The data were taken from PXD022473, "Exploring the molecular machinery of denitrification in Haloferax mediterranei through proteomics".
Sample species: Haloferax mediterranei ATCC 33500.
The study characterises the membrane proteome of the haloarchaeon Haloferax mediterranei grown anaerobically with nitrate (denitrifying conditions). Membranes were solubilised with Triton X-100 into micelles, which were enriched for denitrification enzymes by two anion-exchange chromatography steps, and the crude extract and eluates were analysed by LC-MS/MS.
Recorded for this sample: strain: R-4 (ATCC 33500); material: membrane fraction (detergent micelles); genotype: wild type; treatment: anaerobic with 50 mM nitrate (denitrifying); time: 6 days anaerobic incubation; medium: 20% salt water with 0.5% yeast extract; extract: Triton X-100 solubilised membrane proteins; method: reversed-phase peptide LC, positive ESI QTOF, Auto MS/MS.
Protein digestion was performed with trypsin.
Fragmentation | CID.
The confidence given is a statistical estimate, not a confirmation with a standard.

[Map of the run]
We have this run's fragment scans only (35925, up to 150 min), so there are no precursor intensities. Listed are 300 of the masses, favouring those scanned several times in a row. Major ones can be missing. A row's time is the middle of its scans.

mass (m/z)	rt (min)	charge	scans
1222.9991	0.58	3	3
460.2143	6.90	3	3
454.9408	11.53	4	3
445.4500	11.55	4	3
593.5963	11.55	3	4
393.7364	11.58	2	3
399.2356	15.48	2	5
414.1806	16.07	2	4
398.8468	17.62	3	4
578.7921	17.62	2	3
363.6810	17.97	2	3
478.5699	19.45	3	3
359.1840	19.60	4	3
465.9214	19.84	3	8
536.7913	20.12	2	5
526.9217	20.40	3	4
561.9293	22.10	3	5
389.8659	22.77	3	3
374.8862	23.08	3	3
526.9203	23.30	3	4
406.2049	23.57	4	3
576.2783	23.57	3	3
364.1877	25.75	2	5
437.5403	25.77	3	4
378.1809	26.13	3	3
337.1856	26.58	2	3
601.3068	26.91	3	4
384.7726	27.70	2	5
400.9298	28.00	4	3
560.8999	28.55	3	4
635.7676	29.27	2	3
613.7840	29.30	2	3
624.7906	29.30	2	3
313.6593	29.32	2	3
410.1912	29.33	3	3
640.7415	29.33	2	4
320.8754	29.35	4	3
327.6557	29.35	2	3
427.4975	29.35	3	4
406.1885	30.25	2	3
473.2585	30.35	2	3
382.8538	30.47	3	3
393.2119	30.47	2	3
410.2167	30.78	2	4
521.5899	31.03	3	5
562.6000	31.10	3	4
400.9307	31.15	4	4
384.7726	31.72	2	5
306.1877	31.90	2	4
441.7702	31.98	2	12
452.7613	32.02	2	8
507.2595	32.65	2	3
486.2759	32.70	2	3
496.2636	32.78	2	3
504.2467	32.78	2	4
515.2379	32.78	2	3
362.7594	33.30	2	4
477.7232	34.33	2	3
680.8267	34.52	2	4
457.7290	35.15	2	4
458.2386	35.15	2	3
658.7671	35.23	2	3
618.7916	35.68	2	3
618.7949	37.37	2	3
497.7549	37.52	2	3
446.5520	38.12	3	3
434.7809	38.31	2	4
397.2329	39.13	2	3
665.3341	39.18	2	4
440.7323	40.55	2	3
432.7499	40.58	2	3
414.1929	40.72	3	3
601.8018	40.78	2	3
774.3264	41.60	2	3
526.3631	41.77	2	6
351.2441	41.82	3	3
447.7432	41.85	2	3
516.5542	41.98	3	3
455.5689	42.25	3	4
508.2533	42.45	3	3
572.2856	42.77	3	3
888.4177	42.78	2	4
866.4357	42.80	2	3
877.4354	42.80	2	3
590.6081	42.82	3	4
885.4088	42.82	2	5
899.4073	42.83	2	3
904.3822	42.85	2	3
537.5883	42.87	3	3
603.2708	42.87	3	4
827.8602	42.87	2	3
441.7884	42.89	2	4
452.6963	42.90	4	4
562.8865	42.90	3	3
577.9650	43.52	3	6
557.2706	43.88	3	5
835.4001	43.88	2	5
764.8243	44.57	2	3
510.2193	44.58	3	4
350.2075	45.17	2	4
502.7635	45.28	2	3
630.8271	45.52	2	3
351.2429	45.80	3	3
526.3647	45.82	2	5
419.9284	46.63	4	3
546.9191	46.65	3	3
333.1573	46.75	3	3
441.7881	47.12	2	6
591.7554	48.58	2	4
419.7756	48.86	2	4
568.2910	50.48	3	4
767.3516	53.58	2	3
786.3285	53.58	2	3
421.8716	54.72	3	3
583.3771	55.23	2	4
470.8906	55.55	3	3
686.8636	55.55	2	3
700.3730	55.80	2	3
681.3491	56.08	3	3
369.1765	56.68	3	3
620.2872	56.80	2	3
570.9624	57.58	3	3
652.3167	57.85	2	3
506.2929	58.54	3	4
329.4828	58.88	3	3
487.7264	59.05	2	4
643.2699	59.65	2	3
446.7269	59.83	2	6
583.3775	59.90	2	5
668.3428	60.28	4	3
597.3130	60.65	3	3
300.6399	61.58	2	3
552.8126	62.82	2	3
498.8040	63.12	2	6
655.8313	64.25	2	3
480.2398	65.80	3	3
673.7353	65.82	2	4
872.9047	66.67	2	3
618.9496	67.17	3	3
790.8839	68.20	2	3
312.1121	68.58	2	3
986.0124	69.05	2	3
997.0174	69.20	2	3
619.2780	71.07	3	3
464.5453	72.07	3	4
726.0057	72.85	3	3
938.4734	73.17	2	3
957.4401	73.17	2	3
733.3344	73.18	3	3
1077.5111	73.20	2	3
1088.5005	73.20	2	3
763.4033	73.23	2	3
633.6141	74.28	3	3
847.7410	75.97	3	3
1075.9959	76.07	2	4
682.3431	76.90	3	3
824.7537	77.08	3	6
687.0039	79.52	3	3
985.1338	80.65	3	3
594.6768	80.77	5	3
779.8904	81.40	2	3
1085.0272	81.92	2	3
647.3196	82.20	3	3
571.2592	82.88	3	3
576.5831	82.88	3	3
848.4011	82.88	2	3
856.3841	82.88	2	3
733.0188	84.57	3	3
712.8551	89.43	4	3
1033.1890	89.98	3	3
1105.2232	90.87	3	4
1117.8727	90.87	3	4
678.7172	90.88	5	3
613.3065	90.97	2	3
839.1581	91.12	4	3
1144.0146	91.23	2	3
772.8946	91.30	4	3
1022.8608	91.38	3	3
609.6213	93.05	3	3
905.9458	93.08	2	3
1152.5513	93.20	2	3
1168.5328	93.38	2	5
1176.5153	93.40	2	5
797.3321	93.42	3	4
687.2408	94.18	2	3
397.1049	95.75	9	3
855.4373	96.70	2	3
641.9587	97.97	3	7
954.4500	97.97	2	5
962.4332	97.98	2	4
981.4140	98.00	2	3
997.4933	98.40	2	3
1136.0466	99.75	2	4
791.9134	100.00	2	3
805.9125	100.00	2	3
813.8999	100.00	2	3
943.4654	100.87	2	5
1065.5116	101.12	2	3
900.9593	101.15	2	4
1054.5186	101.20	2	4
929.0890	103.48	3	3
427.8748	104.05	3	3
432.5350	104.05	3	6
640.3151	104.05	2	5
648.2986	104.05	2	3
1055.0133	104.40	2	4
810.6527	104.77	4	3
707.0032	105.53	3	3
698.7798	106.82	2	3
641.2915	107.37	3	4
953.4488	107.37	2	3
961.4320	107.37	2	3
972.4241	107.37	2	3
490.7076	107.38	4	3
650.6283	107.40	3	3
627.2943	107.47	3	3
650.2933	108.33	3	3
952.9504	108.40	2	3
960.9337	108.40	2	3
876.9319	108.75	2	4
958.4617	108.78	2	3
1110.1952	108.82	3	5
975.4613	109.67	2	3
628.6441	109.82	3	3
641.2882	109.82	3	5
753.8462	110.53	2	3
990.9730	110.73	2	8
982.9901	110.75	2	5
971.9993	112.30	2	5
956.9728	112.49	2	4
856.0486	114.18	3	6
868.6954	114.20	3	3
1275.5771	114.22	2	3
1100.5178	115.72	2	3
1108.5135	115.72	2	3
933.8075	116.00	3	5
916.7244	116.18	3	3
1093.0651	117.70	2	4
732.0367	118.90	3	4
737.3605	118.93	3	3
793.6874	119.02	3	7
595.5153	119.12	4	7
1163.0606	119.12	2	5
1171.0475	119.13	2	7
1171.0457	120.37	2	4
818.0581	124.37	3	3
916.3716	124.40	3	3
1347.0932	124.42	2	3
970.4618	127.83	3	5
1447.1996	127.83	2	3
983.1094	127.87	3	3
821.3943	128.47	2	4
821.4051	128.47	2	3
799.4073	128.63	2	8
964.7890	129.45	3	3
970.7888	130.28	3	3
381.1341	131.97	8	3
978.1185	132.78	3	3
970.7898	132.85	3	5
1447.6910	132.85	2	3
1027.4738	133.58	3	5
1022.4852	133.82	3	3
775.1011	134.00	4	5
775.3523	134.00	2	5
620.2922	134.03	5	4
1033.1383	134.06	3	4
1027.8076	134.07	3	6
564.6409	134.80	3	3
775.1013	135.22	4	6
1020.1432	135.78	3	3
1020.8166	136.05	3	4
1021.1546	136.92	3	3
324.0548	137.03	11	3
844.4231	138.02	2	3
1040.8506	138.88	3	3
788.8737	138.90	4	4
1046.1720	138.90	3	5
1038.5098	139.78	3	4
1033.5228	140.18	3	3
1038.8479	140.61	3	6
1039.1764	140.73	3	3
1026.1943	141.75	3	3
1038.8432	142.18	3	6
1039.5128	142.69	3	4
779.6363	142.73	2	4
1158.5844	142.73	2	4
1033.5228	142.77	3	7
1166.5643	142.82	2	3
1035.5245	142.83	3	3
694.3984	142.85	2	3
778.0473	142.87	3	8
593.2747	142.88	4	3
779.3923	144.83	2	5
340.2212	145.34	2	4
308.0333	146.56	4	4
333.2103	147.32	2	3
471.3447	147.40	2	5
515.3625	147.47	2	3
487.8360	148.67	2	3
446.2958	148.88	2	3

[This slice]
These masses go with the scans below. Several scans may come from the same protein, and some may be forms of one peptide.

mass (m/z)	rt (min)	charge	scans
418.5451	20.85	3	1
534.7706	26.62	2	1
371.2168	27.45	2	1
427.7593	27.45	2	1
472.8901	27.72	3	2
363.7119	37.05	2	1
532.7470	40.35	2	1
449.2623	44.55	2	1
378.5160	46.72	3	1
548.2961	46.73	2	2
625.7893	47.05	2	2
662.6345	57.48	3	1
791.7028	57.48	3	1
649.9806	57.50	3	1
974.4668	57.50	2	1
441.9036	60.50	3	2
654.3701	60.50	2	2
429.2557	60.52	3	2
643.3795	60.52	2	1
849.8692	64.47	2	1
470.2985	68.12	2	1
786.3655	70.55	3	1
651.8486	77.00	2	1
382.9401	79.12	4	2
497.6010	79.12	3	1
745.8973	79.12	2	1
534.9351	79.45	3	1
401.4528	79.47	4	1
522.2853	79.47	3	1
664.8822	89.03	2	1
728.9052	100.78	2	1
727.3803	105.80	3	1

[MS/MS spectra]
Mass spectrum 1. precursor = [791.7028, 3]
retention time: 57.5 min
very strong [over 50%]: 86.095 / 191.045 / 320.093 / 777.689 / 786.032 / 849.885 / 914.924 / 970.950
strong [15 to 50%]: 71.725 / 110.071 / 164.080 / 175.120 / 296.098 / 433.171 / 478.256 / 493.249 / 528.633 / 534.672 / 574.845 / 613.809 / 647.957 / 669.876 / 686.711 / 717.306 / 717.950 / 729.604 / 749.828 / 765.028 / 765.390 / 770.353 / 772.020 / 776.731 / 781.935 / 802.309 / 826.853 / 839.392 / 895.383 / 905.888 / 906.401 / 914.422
Fragment ions:
  175.120 y1
  613.809 y12²⁺
  849.885 y16²⁺
  914.422 y17²⁺
  970.950 y18²⁺
  191.045 b1
  320.093 b2
  433.171 b3
  895.383 b7
  905.888 y17-NH3²⁺
  786.032 prec-NH3³⁺
  86.095 imm L/I
  110.071 imm H
  914.924 y17²⁺ M+1
Match: [Carbamyl]-M[Oxidation]ELIEGYDHQSGVHC[Carbamidomethyl]GAAALR (prob. 40%)

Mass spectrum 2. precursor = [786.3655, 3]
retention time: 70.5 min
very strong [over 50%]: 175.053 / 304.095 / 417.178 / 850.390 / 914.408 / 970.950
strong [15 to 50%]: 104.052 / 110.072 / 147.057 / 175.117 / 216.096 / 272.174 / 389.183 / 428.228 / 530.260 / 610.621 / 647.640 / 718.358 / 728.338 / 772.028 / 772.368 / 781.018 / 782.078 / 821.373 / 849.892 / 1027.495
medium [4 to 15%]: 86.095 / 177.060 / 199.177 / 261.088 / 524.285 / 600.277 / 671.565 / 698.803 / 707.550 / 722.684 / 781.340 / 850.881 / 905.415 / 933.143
Fragment ions:
  175.117 y1
  718.358 y7
  821.373 y15²⁺
  849.892 y16²⁺
  914.408 y17²⁺
  970.950 y18²⁺
  647.640 y18³⁺
  1027.495 y19²⁺
  175.053 b1
  304.095 b2
  417.178 b3
  530.260 b4
  905.415 y17-H2O²⁺
  147.057 a1
  389.183 a3
  216.096 internal-QS
  86.095 imm L/I
  104.052 imm M
  110.072 imm H
  850.390 y16²⁺ M+1
Match: [Carbamyl]-MELIEGYDHQSGVHC[Carbamidomethyl]GAAALR (prob. 40%)

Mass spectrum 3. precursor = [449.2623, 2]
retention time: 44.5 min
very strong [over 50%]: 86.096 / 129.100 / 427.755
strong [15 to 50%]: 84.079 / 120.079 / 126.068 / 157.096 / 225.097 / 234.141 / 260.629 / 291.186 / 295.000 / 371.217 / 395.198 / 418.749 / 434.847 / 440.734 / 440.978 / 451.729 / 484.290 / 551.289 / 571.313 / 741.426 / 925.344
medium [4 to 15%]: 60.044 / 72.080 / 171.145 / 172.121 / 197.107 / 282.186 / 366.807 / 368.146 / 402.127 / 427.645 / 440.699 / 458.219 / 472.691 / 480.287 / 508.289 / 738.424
Fragment ions:
  234.141 y2
  484.290 y4
  571.313 y5
  741.426 y7
  371.217 y7²⁺
  157.096 b1
  551.289 b5
  129.100 a1
  395.198 internal-GISH
  60.044 imm S
  86.096 imm L/I
Match: [Carbamyl]-LGISHLSK (prob. 90%)

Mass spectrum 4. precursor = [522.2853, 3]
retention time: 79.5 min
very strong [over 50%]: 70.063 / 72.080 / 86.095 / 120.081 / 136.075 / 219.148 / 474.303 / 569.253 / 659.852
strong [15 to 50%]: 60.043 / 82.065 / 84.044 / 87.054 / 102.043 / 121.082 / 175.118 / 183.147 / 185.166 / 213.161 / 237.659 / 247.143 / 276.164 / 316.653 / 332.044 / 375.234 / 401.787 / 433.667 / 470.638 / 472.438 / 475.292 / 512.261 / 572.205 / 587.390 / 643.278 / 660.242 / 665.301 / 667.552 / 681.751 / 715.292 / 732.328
Fragment ions:
  175.118 y1
  276.164 y2
  375.234 y3
  474.303 y4
  237.659 y4²⁺
  587.390 y5
  659.852 y11²⁺
  247.143 b2
  219.148 a2
  185.166 internal-LV-CO
  213.161 internal-LV
  475.292 internal-YLVV
  569.253 internal-PLDNE
  70.063 imm P
  72.080 imm V
  84.044 imm E-H2O
  86.095 imm L/I
  87.054 imm N
  120.081 imm F
  136.075 imm Y
Match: FVPLDNEYLVVTR (prob. 99%)

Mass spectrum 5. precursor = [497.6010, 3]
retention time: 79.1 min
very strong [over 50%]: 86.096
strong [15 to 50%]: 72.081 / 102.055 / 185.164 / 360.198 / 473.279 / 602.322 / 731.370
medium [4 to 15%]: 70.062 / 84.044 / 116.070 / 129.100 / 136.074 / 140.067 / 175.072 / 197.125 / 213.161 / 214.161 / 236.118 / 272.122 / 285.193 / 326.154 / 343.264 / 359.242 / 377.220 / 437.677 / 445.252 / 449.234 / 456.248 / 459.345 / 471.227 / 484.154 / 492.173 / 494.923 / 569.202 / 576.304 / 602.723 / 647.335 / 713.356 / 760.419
Fragment ions:
  360.198 y3
  473.279 y4
  602.322 y5
  731.370 y6
  213.161 b2
  576.304 b5
  647.335 b6
  760.419 b7
  456.248 y4-NH3
  713.356 y6-H2O
  185.164 a2
  272.122 internal-AEA
  72.081 imm V
  84.044 imm E-H2O
  86.096 imm L/I
  102.055 imm E
  136.074 imm Y
Match: VLYAEALEELGQR (prob. 99%)

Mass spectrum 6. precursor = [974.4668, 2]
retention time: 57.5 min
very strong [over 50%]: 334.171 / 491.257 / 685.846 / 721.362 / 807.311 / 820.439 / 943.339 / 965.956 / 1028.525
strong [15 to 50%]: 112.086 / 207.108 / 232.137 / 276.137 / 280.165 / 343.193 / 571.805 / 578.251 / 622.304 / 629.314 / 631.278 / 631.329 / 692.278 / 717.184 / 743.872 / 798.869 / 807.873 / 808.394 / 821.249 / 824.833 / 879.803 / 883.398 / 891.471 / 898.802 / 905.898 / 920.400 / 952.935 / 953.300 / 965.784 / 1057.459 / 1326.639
Fragment ions:
  232.137 y2
  491.257 y5
  622.304 y6
  721.362 y7
  820.439 y8
  891.471 y9
  1028.525 y10
  685.846 y13²⁺
  807.873 y15²⁺
  334.171 b3
  578.251 b5
  692.278 b6
  807.311 b7
  920.400 b8
  1057.459 b9
  1326.639 b12
  798.869 y15-H2O²⁺
  965.956 prec-NH3²⁺
  112.086 imm R-NH3
Match: AYVEDNDIHAVVMGTTGR (prob. 99%)

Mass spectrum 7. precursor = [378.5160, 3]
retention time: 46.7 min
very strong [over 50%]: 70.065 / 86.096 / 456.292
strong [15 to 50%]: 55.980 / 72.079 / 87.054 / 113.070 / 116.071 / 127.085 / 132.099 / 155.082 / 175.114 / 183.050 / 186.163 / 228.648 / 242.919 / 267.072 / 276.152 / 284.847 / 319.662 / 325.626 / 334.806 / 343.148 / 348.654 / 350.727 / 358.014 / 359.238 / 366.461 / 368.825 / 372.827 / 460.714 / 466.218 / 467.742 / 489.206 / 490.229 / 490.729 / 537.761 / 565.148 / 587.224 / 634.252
Fragment ions:
  359.238 y3
  456.292 y4
  228.648 y4²⁺
  490.229 y9²⁺
  155.082 b2
  565.148 b6
  127.085 a2
  70.065 imm P
  86.096 imm L/I
Match: GPGEEGIPALR with a calcium ion in place of two protons (+37.947 Da) (unlocalised) (prob. 30%)

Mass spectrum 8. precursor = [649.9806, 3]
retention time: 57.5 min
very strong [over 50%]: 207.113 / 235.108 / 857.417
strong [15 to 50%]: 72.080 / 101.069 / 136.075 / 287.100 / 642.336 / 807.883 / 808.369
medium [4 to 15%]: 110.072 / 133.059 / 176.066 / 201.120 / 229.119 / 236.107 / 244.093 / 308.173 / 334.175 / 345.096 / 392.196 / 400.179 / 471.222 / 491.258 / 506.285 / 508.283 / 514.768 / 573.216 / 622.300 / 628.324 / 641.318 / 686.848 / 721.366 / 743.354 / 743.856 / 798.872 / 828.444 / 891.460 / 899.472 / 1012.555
Same neutral mass as scan 6, at another charge and at about the same time. The peaks in common include that scan's b3, y5, y6, y7, y9 and y15²⁺.
Fragment ions:
  491.258 y5
  622.300 y6
  721.366 y7
  891.460 y9
  514.768 y10²⁺
  743.354 y14²⁺
  807.883 y15²⁺
  857.417 y16²⁺
  235.108 b2
  334.175 b3
  808.369 b15²⁺
  798.872 y15-H2O²⁺
  207.113 a2
  229.119 internal-VE
  308.173 internal-HAV
  72.080 imm V
  110.072 imm H
  136.075 imm Y
  743.856 y14²⁺ M+1
Match: AYVEDNDIHAVVMGTTGR (prob. 99%)

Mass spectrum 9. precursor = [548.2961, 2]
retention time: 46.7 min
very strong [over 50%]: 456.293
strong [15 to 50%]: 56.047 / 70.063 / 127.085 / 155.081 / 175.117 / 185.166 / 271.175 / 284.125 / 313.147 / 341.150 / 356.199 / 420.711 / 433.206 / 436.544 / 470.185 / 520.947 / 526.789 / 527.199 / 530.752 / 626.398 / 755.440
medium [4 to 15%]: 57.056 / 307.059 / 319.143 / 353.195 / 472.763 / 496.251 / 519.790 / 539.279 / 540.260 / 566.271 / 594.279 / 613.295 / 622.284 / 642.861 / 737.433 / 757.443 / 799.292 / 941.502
Fragment ions:
  175.117 y1
  456.293 y4
  626.398 y6
  755.440 y7
  941.502 y9
  519.790 y10²⁺
  155.081 b2
  341.150 b4
  470.185 b5
  271.175 y2-NH3
  737.433 y7-H2O
  622.284 b7-H2O
  127.085 a2
  313.147 a4
  539.279 prec-H2O²⁺
  284.125 internal-PGE
  70.063 imm P
Match: GPGEEGIPALR (prob. 99%)

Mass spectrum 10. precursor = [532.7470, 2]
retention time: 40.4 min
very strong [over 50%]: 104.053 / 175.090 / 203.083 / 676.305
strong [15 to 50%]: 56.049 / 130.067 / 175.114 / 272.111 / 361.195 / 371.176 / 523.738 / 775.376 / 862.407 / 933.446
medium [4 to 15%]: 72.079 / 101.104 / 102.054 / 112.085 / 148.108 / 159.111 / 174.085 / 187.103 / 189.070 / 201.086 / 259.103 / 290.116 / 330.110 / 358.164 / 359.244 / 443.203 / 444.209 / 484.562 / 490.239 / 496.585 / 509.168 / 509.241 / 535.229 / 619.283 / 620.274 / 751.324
Fragment ions:
  361.195 y2
  490.239 y3
  619.283 y4
  676.305 y5
  775.376 y6
  862.407 y7
  933.446 y8
  203.083 b2
  290.116 b3
  272.111 b3-H2O
  371.176 b4-H2O
  175.090 a2
  523.738 prec-H2O²⁺
  72.079 imm V
  102.054 imm E
  104.053 imm M
  112.085 imm R-NH3
Match: MASVGEEWR (prob. 99%)

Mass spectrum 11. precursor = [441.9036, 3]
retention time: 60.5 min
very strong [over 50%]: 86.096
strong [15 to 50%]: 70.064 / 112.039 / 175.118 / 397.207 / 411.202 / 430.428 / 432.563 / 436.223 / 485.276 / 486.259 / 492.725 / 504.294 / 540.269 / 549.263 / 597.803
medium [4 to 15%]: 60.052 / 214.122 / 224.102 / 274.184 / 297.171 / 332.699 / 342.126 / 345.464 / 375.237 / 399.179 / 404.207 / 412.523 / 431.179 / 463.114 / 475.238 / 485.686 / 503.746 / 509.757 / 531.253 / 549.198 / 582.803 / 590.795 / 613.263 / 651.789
Fragment ions:
  175.118 y1
  274.184 y2
  375.237 y3
  492.725 y9²⁺
  549.263 y10²⁺
  404.207 y11³⁺
  485.276 y4-H2O
  486.259 y4-NH3
  540.269 y10-H2O²⁺
  436.223 prec-NH3³⁺
  86.096 imm L/I
Match: ILLGSVAEQTVR + a calcium ion in place of two protons (+37.947 Da) (site open) (prob. 40%)

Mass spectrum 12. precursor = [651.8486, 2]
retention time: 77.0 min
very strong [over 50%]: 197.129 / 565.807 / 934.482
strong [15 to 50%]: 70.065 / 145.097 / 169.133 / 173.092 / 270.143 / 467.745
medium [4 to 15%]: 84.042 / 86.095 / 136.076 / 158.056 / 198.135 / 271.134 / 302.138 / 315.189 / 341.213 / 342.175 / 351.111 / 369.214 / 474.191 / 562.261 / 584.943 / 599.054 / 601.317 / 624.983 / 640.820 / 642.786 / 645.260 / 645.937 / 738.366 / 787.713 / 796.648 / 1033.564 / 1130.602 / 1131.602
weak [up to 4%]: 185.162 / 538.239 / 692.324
Fragment ions:
  738.366 y7
  934.482 y9
  1033.564 y10
  1130.602 y11
  173.092 b2
  270.143 b3
  369.214 b4
  145.097 a2
  70.065 imm P
  86.095 imm L/I
Match: TAPVPVITLSPGE, carrying a sodium ion in place of a proton (+21.982 Da) at an undetermined site (prob. 40%)

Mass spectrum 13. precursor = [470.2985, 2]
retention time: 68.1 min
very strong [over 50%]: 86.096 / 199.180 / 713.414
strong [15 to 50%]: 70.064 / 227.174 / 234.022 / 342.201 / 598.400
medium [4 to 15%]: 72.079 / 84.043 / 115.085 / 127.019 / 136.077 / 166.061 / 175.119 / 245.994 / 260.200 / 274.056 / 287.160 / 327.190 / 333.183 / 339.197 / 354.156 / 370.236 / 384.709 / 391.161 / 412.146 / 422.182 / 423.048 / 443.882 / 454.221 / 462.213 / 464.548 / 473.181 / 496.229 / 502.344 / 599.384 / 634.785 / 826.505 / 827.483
Fragment ions:
  260.200 y2
  598.400 y5
  713.414 y6
  826.505 y7
  227.174 b2
  342.201 b3
  199.180 a2
  70.064 imm P
  84.043 imm Q-NH3
  86.096 imm L/I
Match: ILDPLQIK (prob. 90%)

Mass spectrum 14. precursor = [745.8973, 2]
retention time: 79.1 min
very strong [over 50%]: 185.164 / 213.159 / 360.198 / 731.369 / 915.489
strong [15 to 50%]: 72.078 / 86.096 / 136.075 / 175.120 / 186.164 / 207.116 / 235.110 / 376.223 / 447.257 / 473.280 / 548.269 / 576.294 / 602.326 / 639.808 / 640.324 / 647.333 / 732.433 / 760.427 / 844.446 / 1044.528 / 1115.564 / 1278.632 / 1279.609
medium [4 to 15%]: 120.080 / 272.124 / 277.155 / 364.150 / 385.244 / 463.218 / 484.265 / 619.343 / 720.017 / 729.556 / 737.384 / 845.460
The same neutral mass as scan 5, in a different charge state and at about the same time. The peaks in common include that scan's b2, b5, b6, b7, y3, y4, y5 and y6.
Fragment ions:
  175.120 y1
  360.198 y3
  473.280 y4
  602.326 y5
  731.369 y6
  844.446 y7
  915.489 y8
  1044.528 y9
  1115.564 y10
  1278.632 y11
  639.808 y11²⁺
  213.159 b2
  376.223 b3
  447.257 b4
  576.294 b5
  647.333 b6
  760.427 b7
  185.164 a2
  619.343 a6
  737.384 prec-NH3²⁺
  272.124 internal-AEA
  277.155 internal-LY
  364.150 internal-YAE
  72.078 imm V
  86.096 imm L/I
  136.075 imm Y
Match: VLYAEALEELGQR (prob. 99%)

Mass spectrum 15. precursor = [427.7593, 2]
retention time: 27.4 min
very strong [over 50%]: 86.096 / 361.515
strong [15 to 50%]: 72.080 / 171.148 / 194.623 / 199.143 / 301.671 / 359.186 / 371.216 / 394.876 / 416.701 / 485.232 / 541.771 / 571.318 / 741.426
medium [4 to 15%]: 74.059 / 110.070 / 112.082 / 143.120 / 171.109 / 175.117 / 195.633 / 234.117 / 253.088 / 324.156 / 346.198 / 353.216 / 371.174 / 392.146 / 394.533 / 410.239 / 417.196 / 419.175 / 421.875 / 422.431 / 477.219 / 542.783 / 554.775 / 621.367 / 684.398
Compared with scan 3, the neutral mass is about 43.01 Da lighter. The peaks in common include that scan's y5, y7 and y7²⁺.
Fragment ions:
  571.318 y5
  684.398 y6
  741.426 y7
  371.216 y7²⁺
  621.367 b6
  353.216 b4-H2O
  143.120 a2
  86.096 imm L/I
  110.070 imm H
Match: LGISHLSK (prob. 98%)

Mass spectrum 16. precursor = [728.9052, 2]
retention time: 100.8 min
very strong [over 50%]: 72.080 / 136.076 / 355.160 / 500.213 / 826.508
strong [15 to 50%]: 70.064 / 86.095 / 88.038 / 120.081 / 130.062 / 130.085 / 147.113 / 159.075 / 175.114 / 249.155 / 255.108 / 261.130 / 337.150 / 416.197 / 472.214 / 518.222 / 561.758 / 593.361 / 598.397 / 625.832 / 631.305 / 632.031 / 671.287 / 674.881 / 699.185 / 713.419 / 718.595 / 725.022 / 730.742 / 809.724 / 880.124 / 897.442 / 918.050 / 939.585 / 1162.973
Compared with scan 13, the neutral mass is about 517.21 Da heavier. Shared peaks include that scan's y5, y6 and y7.
Fragment ions:
  147.113 y1
  598.397 y5
  713.419 y6
  826.508 y7
  939.585 y8
  355.160 b4
  518.222 b5
  631.305 b6
  130.085 y1-NH3
  337.150 b4-H2O
  500.213 b5-H2O
  70.064 imm P
  86.095 imm L/I
  88.038 imm D
  136.076 imm Y
Match: [Gln->pyro-Glu]-QAATYILDPLQIK (prob. 99%)

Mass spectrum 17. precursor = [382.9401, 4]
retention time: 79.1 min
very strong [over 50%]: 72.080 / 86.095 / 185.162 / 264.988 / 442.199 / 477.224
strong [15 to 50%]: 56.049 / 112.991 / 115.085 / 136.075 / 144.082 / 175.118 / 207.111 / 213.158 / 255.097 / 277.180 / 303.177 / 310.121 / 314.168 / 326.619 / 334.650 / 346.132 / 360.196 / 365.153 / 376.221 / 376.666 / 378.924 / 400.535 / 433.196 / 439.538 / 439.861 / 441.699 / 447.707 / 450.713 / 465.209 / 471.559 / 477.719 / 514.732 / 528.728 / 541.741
Compared with scan 14, this peptide measures about 37.95 Da heavier. The peaks in common include scan 14's b2, b3, y1 and y3.
Fragment ions:
  175.118 y1
  303.177 y2
  360.196 y3
  441.699 y7²⁺
  477.224 y8²⁺
  541.741 y9²⁺
  213.158 b2
  376.221 b3
  433.196 y7-NH3²⁺
  185.162 a2
  314.168 internal-EAL
  72.080 imm V
  86.095 imm L/I
  136.075 imm Y
Match: VLYAEALEELGQR and a calcium ion in place of two protons (+37.947 Da), position not fixed by the fragments (prob. 90%)

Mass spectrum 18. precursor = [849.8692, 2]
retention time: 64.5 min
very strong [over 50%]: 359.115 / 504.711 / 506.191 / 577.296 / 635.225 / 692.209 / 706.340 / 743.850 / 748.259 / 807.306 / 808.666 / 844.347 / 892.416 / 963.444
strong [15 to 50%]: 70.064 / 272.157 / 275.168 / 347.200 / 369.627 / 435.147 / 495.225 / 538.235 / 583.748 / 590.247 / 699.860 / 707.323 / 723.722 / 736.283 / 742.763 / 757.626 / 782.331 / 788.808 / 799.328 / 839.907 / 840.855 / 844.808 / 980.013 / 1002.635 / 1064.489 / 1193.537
Fragment ions:
  347.200 y3
  577.296 y5
  706.340 y6
  892.416 y7
  963.444 y8
  1064.489 y9
  1193.537 y10
  359.115 b4
  506.191 b5
  635.225 b6
  736.283 b7
  807.306 b8
  840.855 prec-H2O²⁺
  435.147 internal-GDDF
Match: AGDDFETAWEETTAR (prob. 99%)

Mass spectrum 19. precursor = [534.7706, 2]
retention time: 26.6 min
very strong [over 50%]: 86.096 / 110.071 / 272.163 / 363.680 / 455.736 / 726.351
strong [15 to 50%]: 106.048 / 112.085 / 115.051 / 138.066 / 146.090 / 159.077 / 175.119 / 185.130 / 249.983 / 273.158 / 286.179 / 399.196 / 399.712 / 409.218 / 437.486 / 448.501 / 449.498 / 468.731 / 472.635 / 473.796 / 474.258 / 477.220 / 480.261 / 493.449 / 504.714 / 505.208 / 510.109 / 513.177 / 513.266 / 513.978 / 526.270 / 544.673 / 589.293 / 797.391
Fragment ions:
  175.119 y1
  474.258 y4
  589.293 y5
  726.351 y6
  363.680 y6²⁺
  797.391 y7
  399.196 y7²⁺
  455.736 y8²⁺
  159.077 b2
  272.163 b3
  480.261 b5
  526.270 prec-NH3²⁺
  185.130 internal-LA
  86.096 imm L/I
  110.071 imm H
Match: TGLAHDLADR (prob. 90%)

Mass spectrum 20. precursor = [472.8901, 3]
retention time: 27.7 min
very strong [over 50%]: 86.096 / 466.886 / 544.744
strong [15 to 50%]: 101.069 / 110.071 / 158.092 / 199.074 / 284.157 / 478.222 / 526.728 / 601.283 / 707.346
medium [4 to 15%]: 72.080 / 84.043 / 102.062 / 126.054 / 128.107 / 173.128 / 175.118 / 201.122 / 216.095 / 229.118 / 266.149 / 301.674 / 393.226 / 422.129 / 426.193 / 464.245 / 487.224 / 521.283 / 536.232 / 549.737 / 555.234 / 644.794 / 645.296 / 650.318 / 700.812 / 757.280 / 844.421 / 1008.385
Fragment ions:
  175.118 y1
  393.226 y3
  521.283 y5
  650.318 y6
  707.346 y7
  844.421 y8
  487.224 y9²⁺
  544.744 y10²⁺
  601.283 y11²⁺
  644.794 y12²⁺
  216.095 b2
  158.092 y1-NH3
  478.222 y9-H2O²⁺
  536.232 y10-NH3²⁺
  199.074 b2-NH3
  426.193 b4-H2O
  555.234 b5-H2O
  101.069 a1
  466.886 prec-H2O³⁺
  173.128 internal-SI-CO
  201.122 internal-SI
  229.118 internal-ID
  84.043 imm E-H2O
  86.096 imm L/I
  110.071 imm H
  645.296 y12²⁺ M+1
Match: QSIDEHGEGAAFR (prob. 99%)

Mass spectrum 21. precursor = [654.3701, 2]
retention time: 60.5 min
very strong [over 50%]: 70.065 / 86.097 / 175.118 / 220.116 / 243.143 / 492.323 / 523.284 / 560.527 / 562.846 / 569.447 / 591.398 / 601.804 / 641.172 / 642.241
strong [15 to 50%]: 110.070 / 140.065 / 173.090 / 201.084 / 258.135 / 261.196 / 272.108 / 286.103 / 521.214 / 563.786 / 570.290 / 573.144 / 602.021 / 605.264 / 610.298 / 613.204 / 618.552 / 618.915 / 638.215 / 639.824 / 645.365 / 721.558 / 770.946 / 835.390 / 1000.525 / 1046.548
Fragment ions:
  175.118 y1
  645.365 prec-H2O²⁺
  86.097 imm L/I
Match: ILLGSVAEQTVR with a sodium ion in place of a proton (+21.982 Da); the site is not settled (prob. 30%)

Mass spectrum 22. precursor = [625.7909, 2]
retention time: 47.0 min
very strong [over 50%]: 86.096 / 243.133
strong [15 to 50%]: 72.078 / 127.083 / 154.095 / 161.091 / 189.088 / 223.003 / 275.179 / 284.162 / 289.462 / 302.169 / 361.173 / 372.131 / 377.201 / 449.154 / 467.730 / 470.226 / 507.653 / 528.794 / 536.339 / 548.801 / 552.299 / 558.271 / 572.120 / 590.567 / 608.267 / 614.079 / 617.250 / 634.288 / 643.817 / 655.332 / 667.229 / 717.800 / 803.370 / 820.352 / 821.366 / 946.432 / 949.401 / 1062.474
Fragment ions:
  634.288 y5
  820.352 y7
  949.401 y8
  1062.474 y9
  189.088 b2
  302.169 b3
  284.162 b3-H2O
  161.091 a2
  86.096 imm L/I
Match: STLEDAWSADR (prob. 99%)

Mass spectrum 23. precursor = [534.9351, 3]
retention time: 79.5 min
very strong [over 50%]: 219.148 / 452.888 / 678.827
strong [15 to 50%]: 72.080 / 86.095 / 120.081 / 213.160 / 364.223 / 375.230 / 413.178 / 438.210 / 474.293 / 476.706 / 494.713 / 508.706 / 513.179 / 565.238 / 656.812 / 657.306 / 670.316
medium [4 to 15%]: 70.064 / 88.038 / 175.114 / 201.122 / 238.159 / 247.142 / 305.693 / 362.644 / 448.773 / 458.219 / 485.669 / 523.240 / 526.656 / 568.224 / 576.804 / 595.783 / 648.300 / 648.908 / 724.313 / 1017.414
Fragment ions: no ion series assigned
Match: no confident match

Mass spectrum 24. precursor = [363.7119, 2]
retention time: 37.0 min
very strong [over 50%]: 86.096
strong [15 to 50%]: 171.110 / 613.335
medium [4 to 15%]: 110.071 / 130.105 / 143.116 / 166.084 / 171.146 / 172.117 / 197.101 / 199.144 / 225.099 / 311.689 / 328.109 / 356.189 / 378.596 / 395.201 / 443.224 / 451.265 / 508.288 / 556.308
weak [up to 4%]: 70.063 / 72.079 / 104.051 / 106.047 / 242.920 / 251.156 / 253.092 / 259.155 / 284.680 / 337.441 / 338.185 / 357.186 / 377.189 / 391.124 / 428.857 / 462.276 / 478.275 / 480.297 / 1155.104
Relative to scan 15, the neutral mass is about 128.09 Da lighter. Shifted by that mass: scan 15's y5 to 443.224 (y4 here), y6 to 556.308 (y5 here), y7 to 613.335 (y6 here).
Fragment ions:
  356.189 y3
  443.224 y4
  556.308 y5
  613.335 y6
  171.110 b2
  508.288 b5
  338.185 y3-H2O
  143.116 a2
  225.099 internal-SH
  395.201 internal-GISH
  451.265 internal-ISHL
  86.096 imm L/I
  110.071 imm H
Match: LGISHLS (prob. 99%)

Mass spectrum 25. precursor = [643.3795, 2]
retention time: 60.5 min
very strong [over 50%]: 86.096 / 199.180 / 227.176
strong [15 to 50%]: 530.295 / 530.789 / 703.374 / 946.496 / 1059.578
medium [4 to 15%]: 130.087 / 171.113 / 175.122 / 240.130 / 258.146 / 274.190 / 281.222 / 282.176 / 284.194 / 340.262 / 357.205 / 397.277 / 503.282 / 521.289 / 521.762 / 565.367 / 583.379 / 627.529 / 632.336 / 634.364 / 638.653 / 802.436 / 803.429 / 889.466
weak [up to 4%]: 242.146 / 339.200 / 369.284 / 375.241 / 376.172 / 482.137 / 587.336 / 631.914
Fragment ions:
  175.122 y1
  274.190 y2
  375.241 y3
  632.336 y5
  703.374 y6
  802.436 y7
  889.466 y8
  946.496 y9
  1059.578 y10
  530.295 y10²⁺
  227.176 b2
  340.262 b3
  397.277 b4
  583.379 b6
  521.289 y10-H2O²⁺
  565.367 b6-H2O
  199.180 a2
  369.284 a4
  634.364 prec-H2O²⁺
  171.113 internal-LG
  258.146 internal-LGS
  86.096 imm L/I
Match: ILLGSVAEQTVR (prob. 99%)

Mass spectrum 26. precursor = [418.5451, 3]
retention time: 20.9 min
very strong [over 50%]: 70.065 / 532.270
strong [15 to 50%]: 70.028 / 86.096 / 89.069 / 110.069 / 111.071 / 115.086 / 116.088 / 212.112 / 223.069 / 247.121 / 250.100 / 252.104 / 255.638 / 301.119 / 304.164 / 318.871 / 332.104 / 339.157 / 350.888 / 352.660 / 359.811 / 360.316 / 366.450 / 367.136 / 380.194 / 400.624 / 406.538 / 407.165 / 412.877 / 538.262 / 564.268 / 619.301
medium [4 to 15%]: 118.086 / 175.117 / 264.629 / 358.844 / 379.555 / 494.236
Fragment ions:
  175.117 y1
  532.270 y4
  619.301 y5
  380.194 b3
  538.262 b5
  332.104 internal-SDE
  70.065 imm P
  86.096 imm L/I
  110.069 imm H
Match: IEHGTPSDEIR (prob. 95%)

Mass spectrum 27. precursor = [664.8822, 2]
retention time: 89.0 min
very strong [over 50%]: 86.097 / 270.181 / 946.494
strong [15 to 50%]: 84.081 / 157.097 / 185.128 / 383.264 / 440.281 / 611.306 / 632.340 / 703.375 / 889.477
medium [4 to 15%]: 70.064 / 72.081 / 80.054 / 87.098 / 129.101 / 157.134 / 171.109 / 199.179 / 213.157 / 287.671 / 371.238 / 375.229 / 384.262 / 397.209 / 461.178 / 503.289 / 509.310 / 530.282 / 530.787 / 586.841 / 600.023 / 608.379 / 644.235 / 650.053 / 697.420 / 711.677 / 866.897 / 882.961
Compared with scan 25, this peptide measures about 43.01 Da heavier. Recurring here: scan 25's y5, y6, y8 and y9. Shifted by that mass: that scan's b2 to 270.181, b3 to 383.264, b4 to 440.281.
Fragment ions:
  375.229 y3
  503.289 y4
  632.340 y5
  703.375 y6
  889.477 y8
  946.494 y9
  586.841 y11²⁺
  157.097 b1
  270.181 b2
  383.264 b3
  440.281 b4
  697.420 b7
  509.310 b5-H2O
  608.379 b6-H2O
  129.101 a1
  72.081 imm V
  86.097 imm L/I
Match: [Carbamyl]-ILLGSVAEQTVR (prob. 90%)

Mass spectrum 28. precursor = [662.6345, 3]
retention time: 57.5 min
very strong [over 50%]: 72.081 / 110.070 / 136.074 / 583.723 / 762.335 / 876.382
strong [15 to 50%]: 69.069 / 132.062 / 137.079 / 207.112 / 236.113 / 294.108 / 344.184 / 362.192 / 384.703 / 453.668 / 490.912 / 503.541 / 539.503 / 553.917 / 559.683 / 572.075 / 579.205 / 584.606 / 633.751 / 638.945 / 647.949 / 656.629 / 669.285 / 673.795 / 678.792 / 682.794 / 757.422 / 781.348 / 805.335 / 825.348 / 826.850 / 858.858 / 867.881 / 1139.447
Fragment ions:
  762.335 y14²⁺
  826.850 y15²⁺
  876.382 y16²⁺
  638.945 y17³⁺
  583.723 b10²⁺
  682.794 b12²⁺
  207.112 a2
  656.629 prec-H2O³⁺
  72.081 imm V
  110.070 imm H
  136.074 imm Y
  137.079 imm Y M+1
Match: AYVEDNDIHAVVMGTTGR, carrying a potassium ion in place of a proton (+37.956 Da) at an undetermined site (prob. 40%)

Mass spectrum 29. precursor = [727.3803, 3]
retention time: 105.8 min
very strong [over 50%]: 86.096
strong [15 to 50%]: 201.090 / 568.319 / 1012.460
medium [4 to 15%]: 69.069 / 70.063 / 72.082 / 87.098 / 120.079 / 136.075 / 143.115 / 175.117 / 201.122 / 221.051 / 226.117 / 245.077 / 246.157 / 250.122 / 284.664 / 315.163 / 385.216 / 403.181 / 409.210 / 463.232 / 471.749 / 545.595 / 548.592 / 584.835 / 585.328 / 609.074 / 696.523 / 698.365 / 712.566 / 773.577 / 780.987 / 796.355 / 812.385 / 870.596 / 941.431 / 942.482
Fragment ions:
  175.117 y1
  246.157 y2
  568.319 y5
  284.664 y5²⁺
  812.385 y7
  941.431 y8
  1012.460 y9
  385.216 b3
  942.482 b8
  471.749 b8²⁺
  584.835 b10²⁺
  463.232 b8-NH3²⁺
  226.117 internal-PQ
  245.077 internal-ED
  70.063 imm P
  72.082 imm V
  86.096 imm L/I
  87.098 imm L/I M+1
Match: NVK[Carbamyl]TLLDDIIAEDEPQPAR (prob. 30%) / [Carbamyl]-NVKTLLDDIIAEDEPQPAR (prob. 10%)
The fragments leave the site open.

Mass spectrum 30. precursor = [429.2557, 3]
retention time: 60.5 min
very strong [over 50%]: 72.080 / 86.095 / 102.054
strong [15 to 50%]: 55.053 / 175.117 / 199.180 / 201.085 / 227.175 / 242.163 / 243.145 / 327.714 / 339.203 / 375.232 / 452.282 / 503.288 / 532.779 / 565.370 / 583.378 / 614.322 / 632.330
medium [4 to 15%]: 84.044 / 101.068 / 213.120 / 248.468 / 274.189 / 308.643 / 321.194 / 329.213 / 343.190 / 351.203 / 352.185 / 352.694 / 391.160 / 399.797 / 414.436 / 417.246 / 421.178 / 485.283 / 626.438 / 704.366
The same neutral mass as scan 25, at another charge and at about the same time. The peaks in common include that scan's b2, b6, y1, y2, y3 and y5.
Fragment ions:
  175.117 y1
  274.189 y2
  375.232 y3
  503.288 y4
  632.330 y5
  352.185 y6²⁺
  227.175 b2
  583.378 b6
  485.283 y4-H2O
  243.145 y4-H2O²⁺
  614.322 y5-H2O
  565.370 b6-H2O
  199.180 a2
  201.085 internal-AE
  72.080 imm V
  84.044 imm E-H2O
  86.095 imm L/I
  101.068 imm Q
  102.054 imm E
Match: ILLGSVAEQTVR (prob. 99%)

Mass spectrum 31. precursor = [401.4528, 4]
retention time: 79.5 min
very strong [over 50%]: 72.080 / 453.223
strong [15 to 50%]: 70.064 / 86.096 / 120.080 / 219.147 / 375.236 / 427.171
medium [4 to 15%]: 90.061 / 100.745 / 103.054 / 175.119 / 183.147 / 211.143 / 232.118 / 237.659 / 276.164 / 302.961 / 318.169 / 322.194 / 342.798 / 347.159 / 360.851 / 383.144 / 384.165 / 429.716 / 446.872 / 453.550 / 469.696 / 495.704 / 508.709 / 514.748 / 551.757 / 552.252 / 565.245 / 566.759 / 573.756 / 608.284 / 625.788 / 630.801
Fragment ions:
  175.119 y1
  276.164 y2
  375.236 y3
  237.659 y4²⁺
  573.756 y9²⁺
  565.245 y9-NH3²⁺
  219.147 a2
  211.143 internal-PL
  70.064 imm P
  72.080 imm V
  86.096 imm L/I
  120.080 imm F
Match: FVPLDNEYLVVTR and a calcium ion in place of two protons (+37.947 Da), position not fixed by the fragments (prob. 40%)

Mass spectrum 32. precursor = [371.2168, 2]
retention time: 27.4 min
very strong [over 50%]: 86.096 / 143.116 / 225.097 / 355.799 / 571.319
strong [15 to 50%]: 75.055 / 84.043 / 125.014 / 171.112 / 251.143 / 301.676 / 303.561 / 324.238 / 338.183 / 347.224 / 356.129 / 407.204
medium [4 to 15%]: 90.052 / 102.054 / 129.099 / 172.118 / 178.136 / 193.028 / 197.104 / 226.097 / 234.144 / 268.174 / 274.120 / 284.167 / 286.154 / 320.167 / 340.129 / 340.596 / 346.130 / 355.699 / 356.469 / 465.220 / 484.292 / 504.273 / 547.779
Compared with scan 3, this peptide measures about 156.09 Da lighter. Recurring here: that scan's y2, y4 and y5.
Fragment ions:
  234.144 y2
  347.224 y3
  484.292 y4
  571.319 y5
  171.112 b2
  143.116 a2
  338.183 internal-ISH
  86.096 imm L/I
Match: GISHLSK (prob. 90%)

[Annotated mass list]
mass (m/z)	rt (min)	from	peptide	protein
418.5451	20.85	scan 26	IEHGTPSDEIR	usp
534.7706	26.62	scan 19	TGLAHDLADR	DUF4872 domain-containing protein (I3RAC7)
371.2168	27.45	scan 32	GISHLSK	DUF4872 domain-containing protein (I3RAC7)
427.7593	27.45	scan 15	LGISHLSK	DUF4872 domain-containing protein (I3RAC7)
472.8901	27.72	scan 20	QSIDEHGEGAAFR	DUF4872 domain-containing protein (I3RAC7)
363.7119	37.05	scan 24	LGISHLS	DUF4872 domain-containing protein (I3RAC7)
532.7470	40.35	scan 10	MASVGEEWR	DUF4872 domain-containing protein (I3RAC7)
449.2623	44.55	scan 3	[Carbamyl]-LGISHLSK	DUF4872 domain-containing protein (I3RAC7)
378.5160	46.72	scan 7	GPGEEGIPALR, carrying a calcium ion in place of two protons (+37.947 Da) at an undetermined site (only a guess)	DUF4872 domain-containing protein (I3RAC7), if the peptide is right
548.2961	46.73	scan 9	GPGEEGIPALR	DUF4872 domain-containing protein (I3RAC7)
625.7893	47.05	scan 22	STLEDAWSADR	DUF4872 domain-containing protein (I3RAC7)
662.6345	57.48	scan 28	AYVEDNDIHAVVMGTTGR and a potassium ion in place of a proton (+37.956 Da), position not fixed by the fragments (only a guess)	usp, if the peptide is right
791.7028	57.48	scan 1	[Carbamyl]-M[Oxidation]ELIEGYDHQSGVHC[Carbamidomethyl]GAAALR (only a guess)	DUF4872 domain-containing protein (I3RAC7), if the peptide is right
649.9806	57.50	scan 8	AYVEDNDIHAVVMGTTGR	usp
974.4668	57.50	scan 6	AYVEDNDIHAVVMGTTGR	usp
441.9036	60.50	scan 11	ILLGSVAEQTVR and a calcium ion in place of two protons (+37.947 Da), position not fixed by the fragments (only a guess)	usp, if the peptide is right
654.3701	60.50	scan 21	ILLGSVAEQTVR with a sodium ion in place of a proton (+21.982 Da) (unlocalised) (only a guess)	usp, if the peptide is right
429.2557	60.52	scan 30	ILLGSVAEQTVR	usp
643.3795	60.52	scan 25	ILLGSVAEQTVR	usp
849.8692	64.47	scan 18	AGDDFETAWEETTAR	DUF4872 domain-containing protein (I3RAC7)
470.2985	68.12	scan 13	ILDPLQIK	DUF4872 domain-containing protein (I3RAC7)
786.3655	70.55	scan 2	[Carbamyl]-MELIEGYDHQSGVHC[Carbamidomethyl]GAAALR (only a guess)	DUF4872 domain-containing protein (I3RAC7), if the peptide is right
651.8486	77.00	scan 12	TAPVPVITLSPGE plus a sodium ion in place of a proton (+21.982 Da), site not determined (only a guess)	usp, if the peptide is right
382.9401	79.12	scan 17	VLYAEALEELGQR, carrying a calcium ion in place of two protons (+37.947 Da) at an undetermined site	DUF4872 domain-containing protein (I3RAC7)
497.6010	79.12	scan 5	VLYAEALEELGQR	DUF4872 domain-containing protein (I3RAC7)
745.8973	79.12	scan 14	VLYAEALEELGQR	DUF4872 domain-containing protein (I3RAC7)
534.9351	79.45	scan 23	unknown	-
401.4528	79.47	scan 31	FVPLDNEYLVVTR, carrying a calcium ion in place of two protons (+37.947 Da) at an undetermined site (only a guess)	DUF4872 domain-containing protein (I3RAC7), if the peptide is right
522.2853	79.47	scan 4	FVPLDNEYLVVTR	DUF4872 domain-containing protein (I3RAC7)
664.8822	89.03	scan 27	[Carbamyl]-ILLGSVAEQTVR	usp
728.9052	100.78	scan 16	[Gln->pyro-Glu]-QAATYILDPLQIK	DUF4872 domain-containing protein (I3RAC7)
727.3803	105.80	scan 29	NVK[Carbamyl]TLLDDIIAEDEPQPAR (only a guess)	DUF4872 domain-containing protein (I3RAC7), if the peptide is right

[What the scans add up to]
- Scans 3, 4, 5, 9, 10, 13, 14, 15, 16, 17, 18, 19, 20, 22, 24 and 32: 13 peptides of DUF4872 domain-containing protein (HFX_6060, I3RAC7). These scans cover residues 73-95, 152-175, 192-204, 209-219 and 243-287 of its 339 residues. Scans 1, 2, 7, 29 and 31 may belong here too.
- Scans 6, 8, 25, 26, 27 and 30: 3 peptides of Stress response protein (usp, I3RBA8). These scans cover residues 231-259 and 265-276 of its 289 residues. Scans 11, 12, 21 and 28 may belong here too.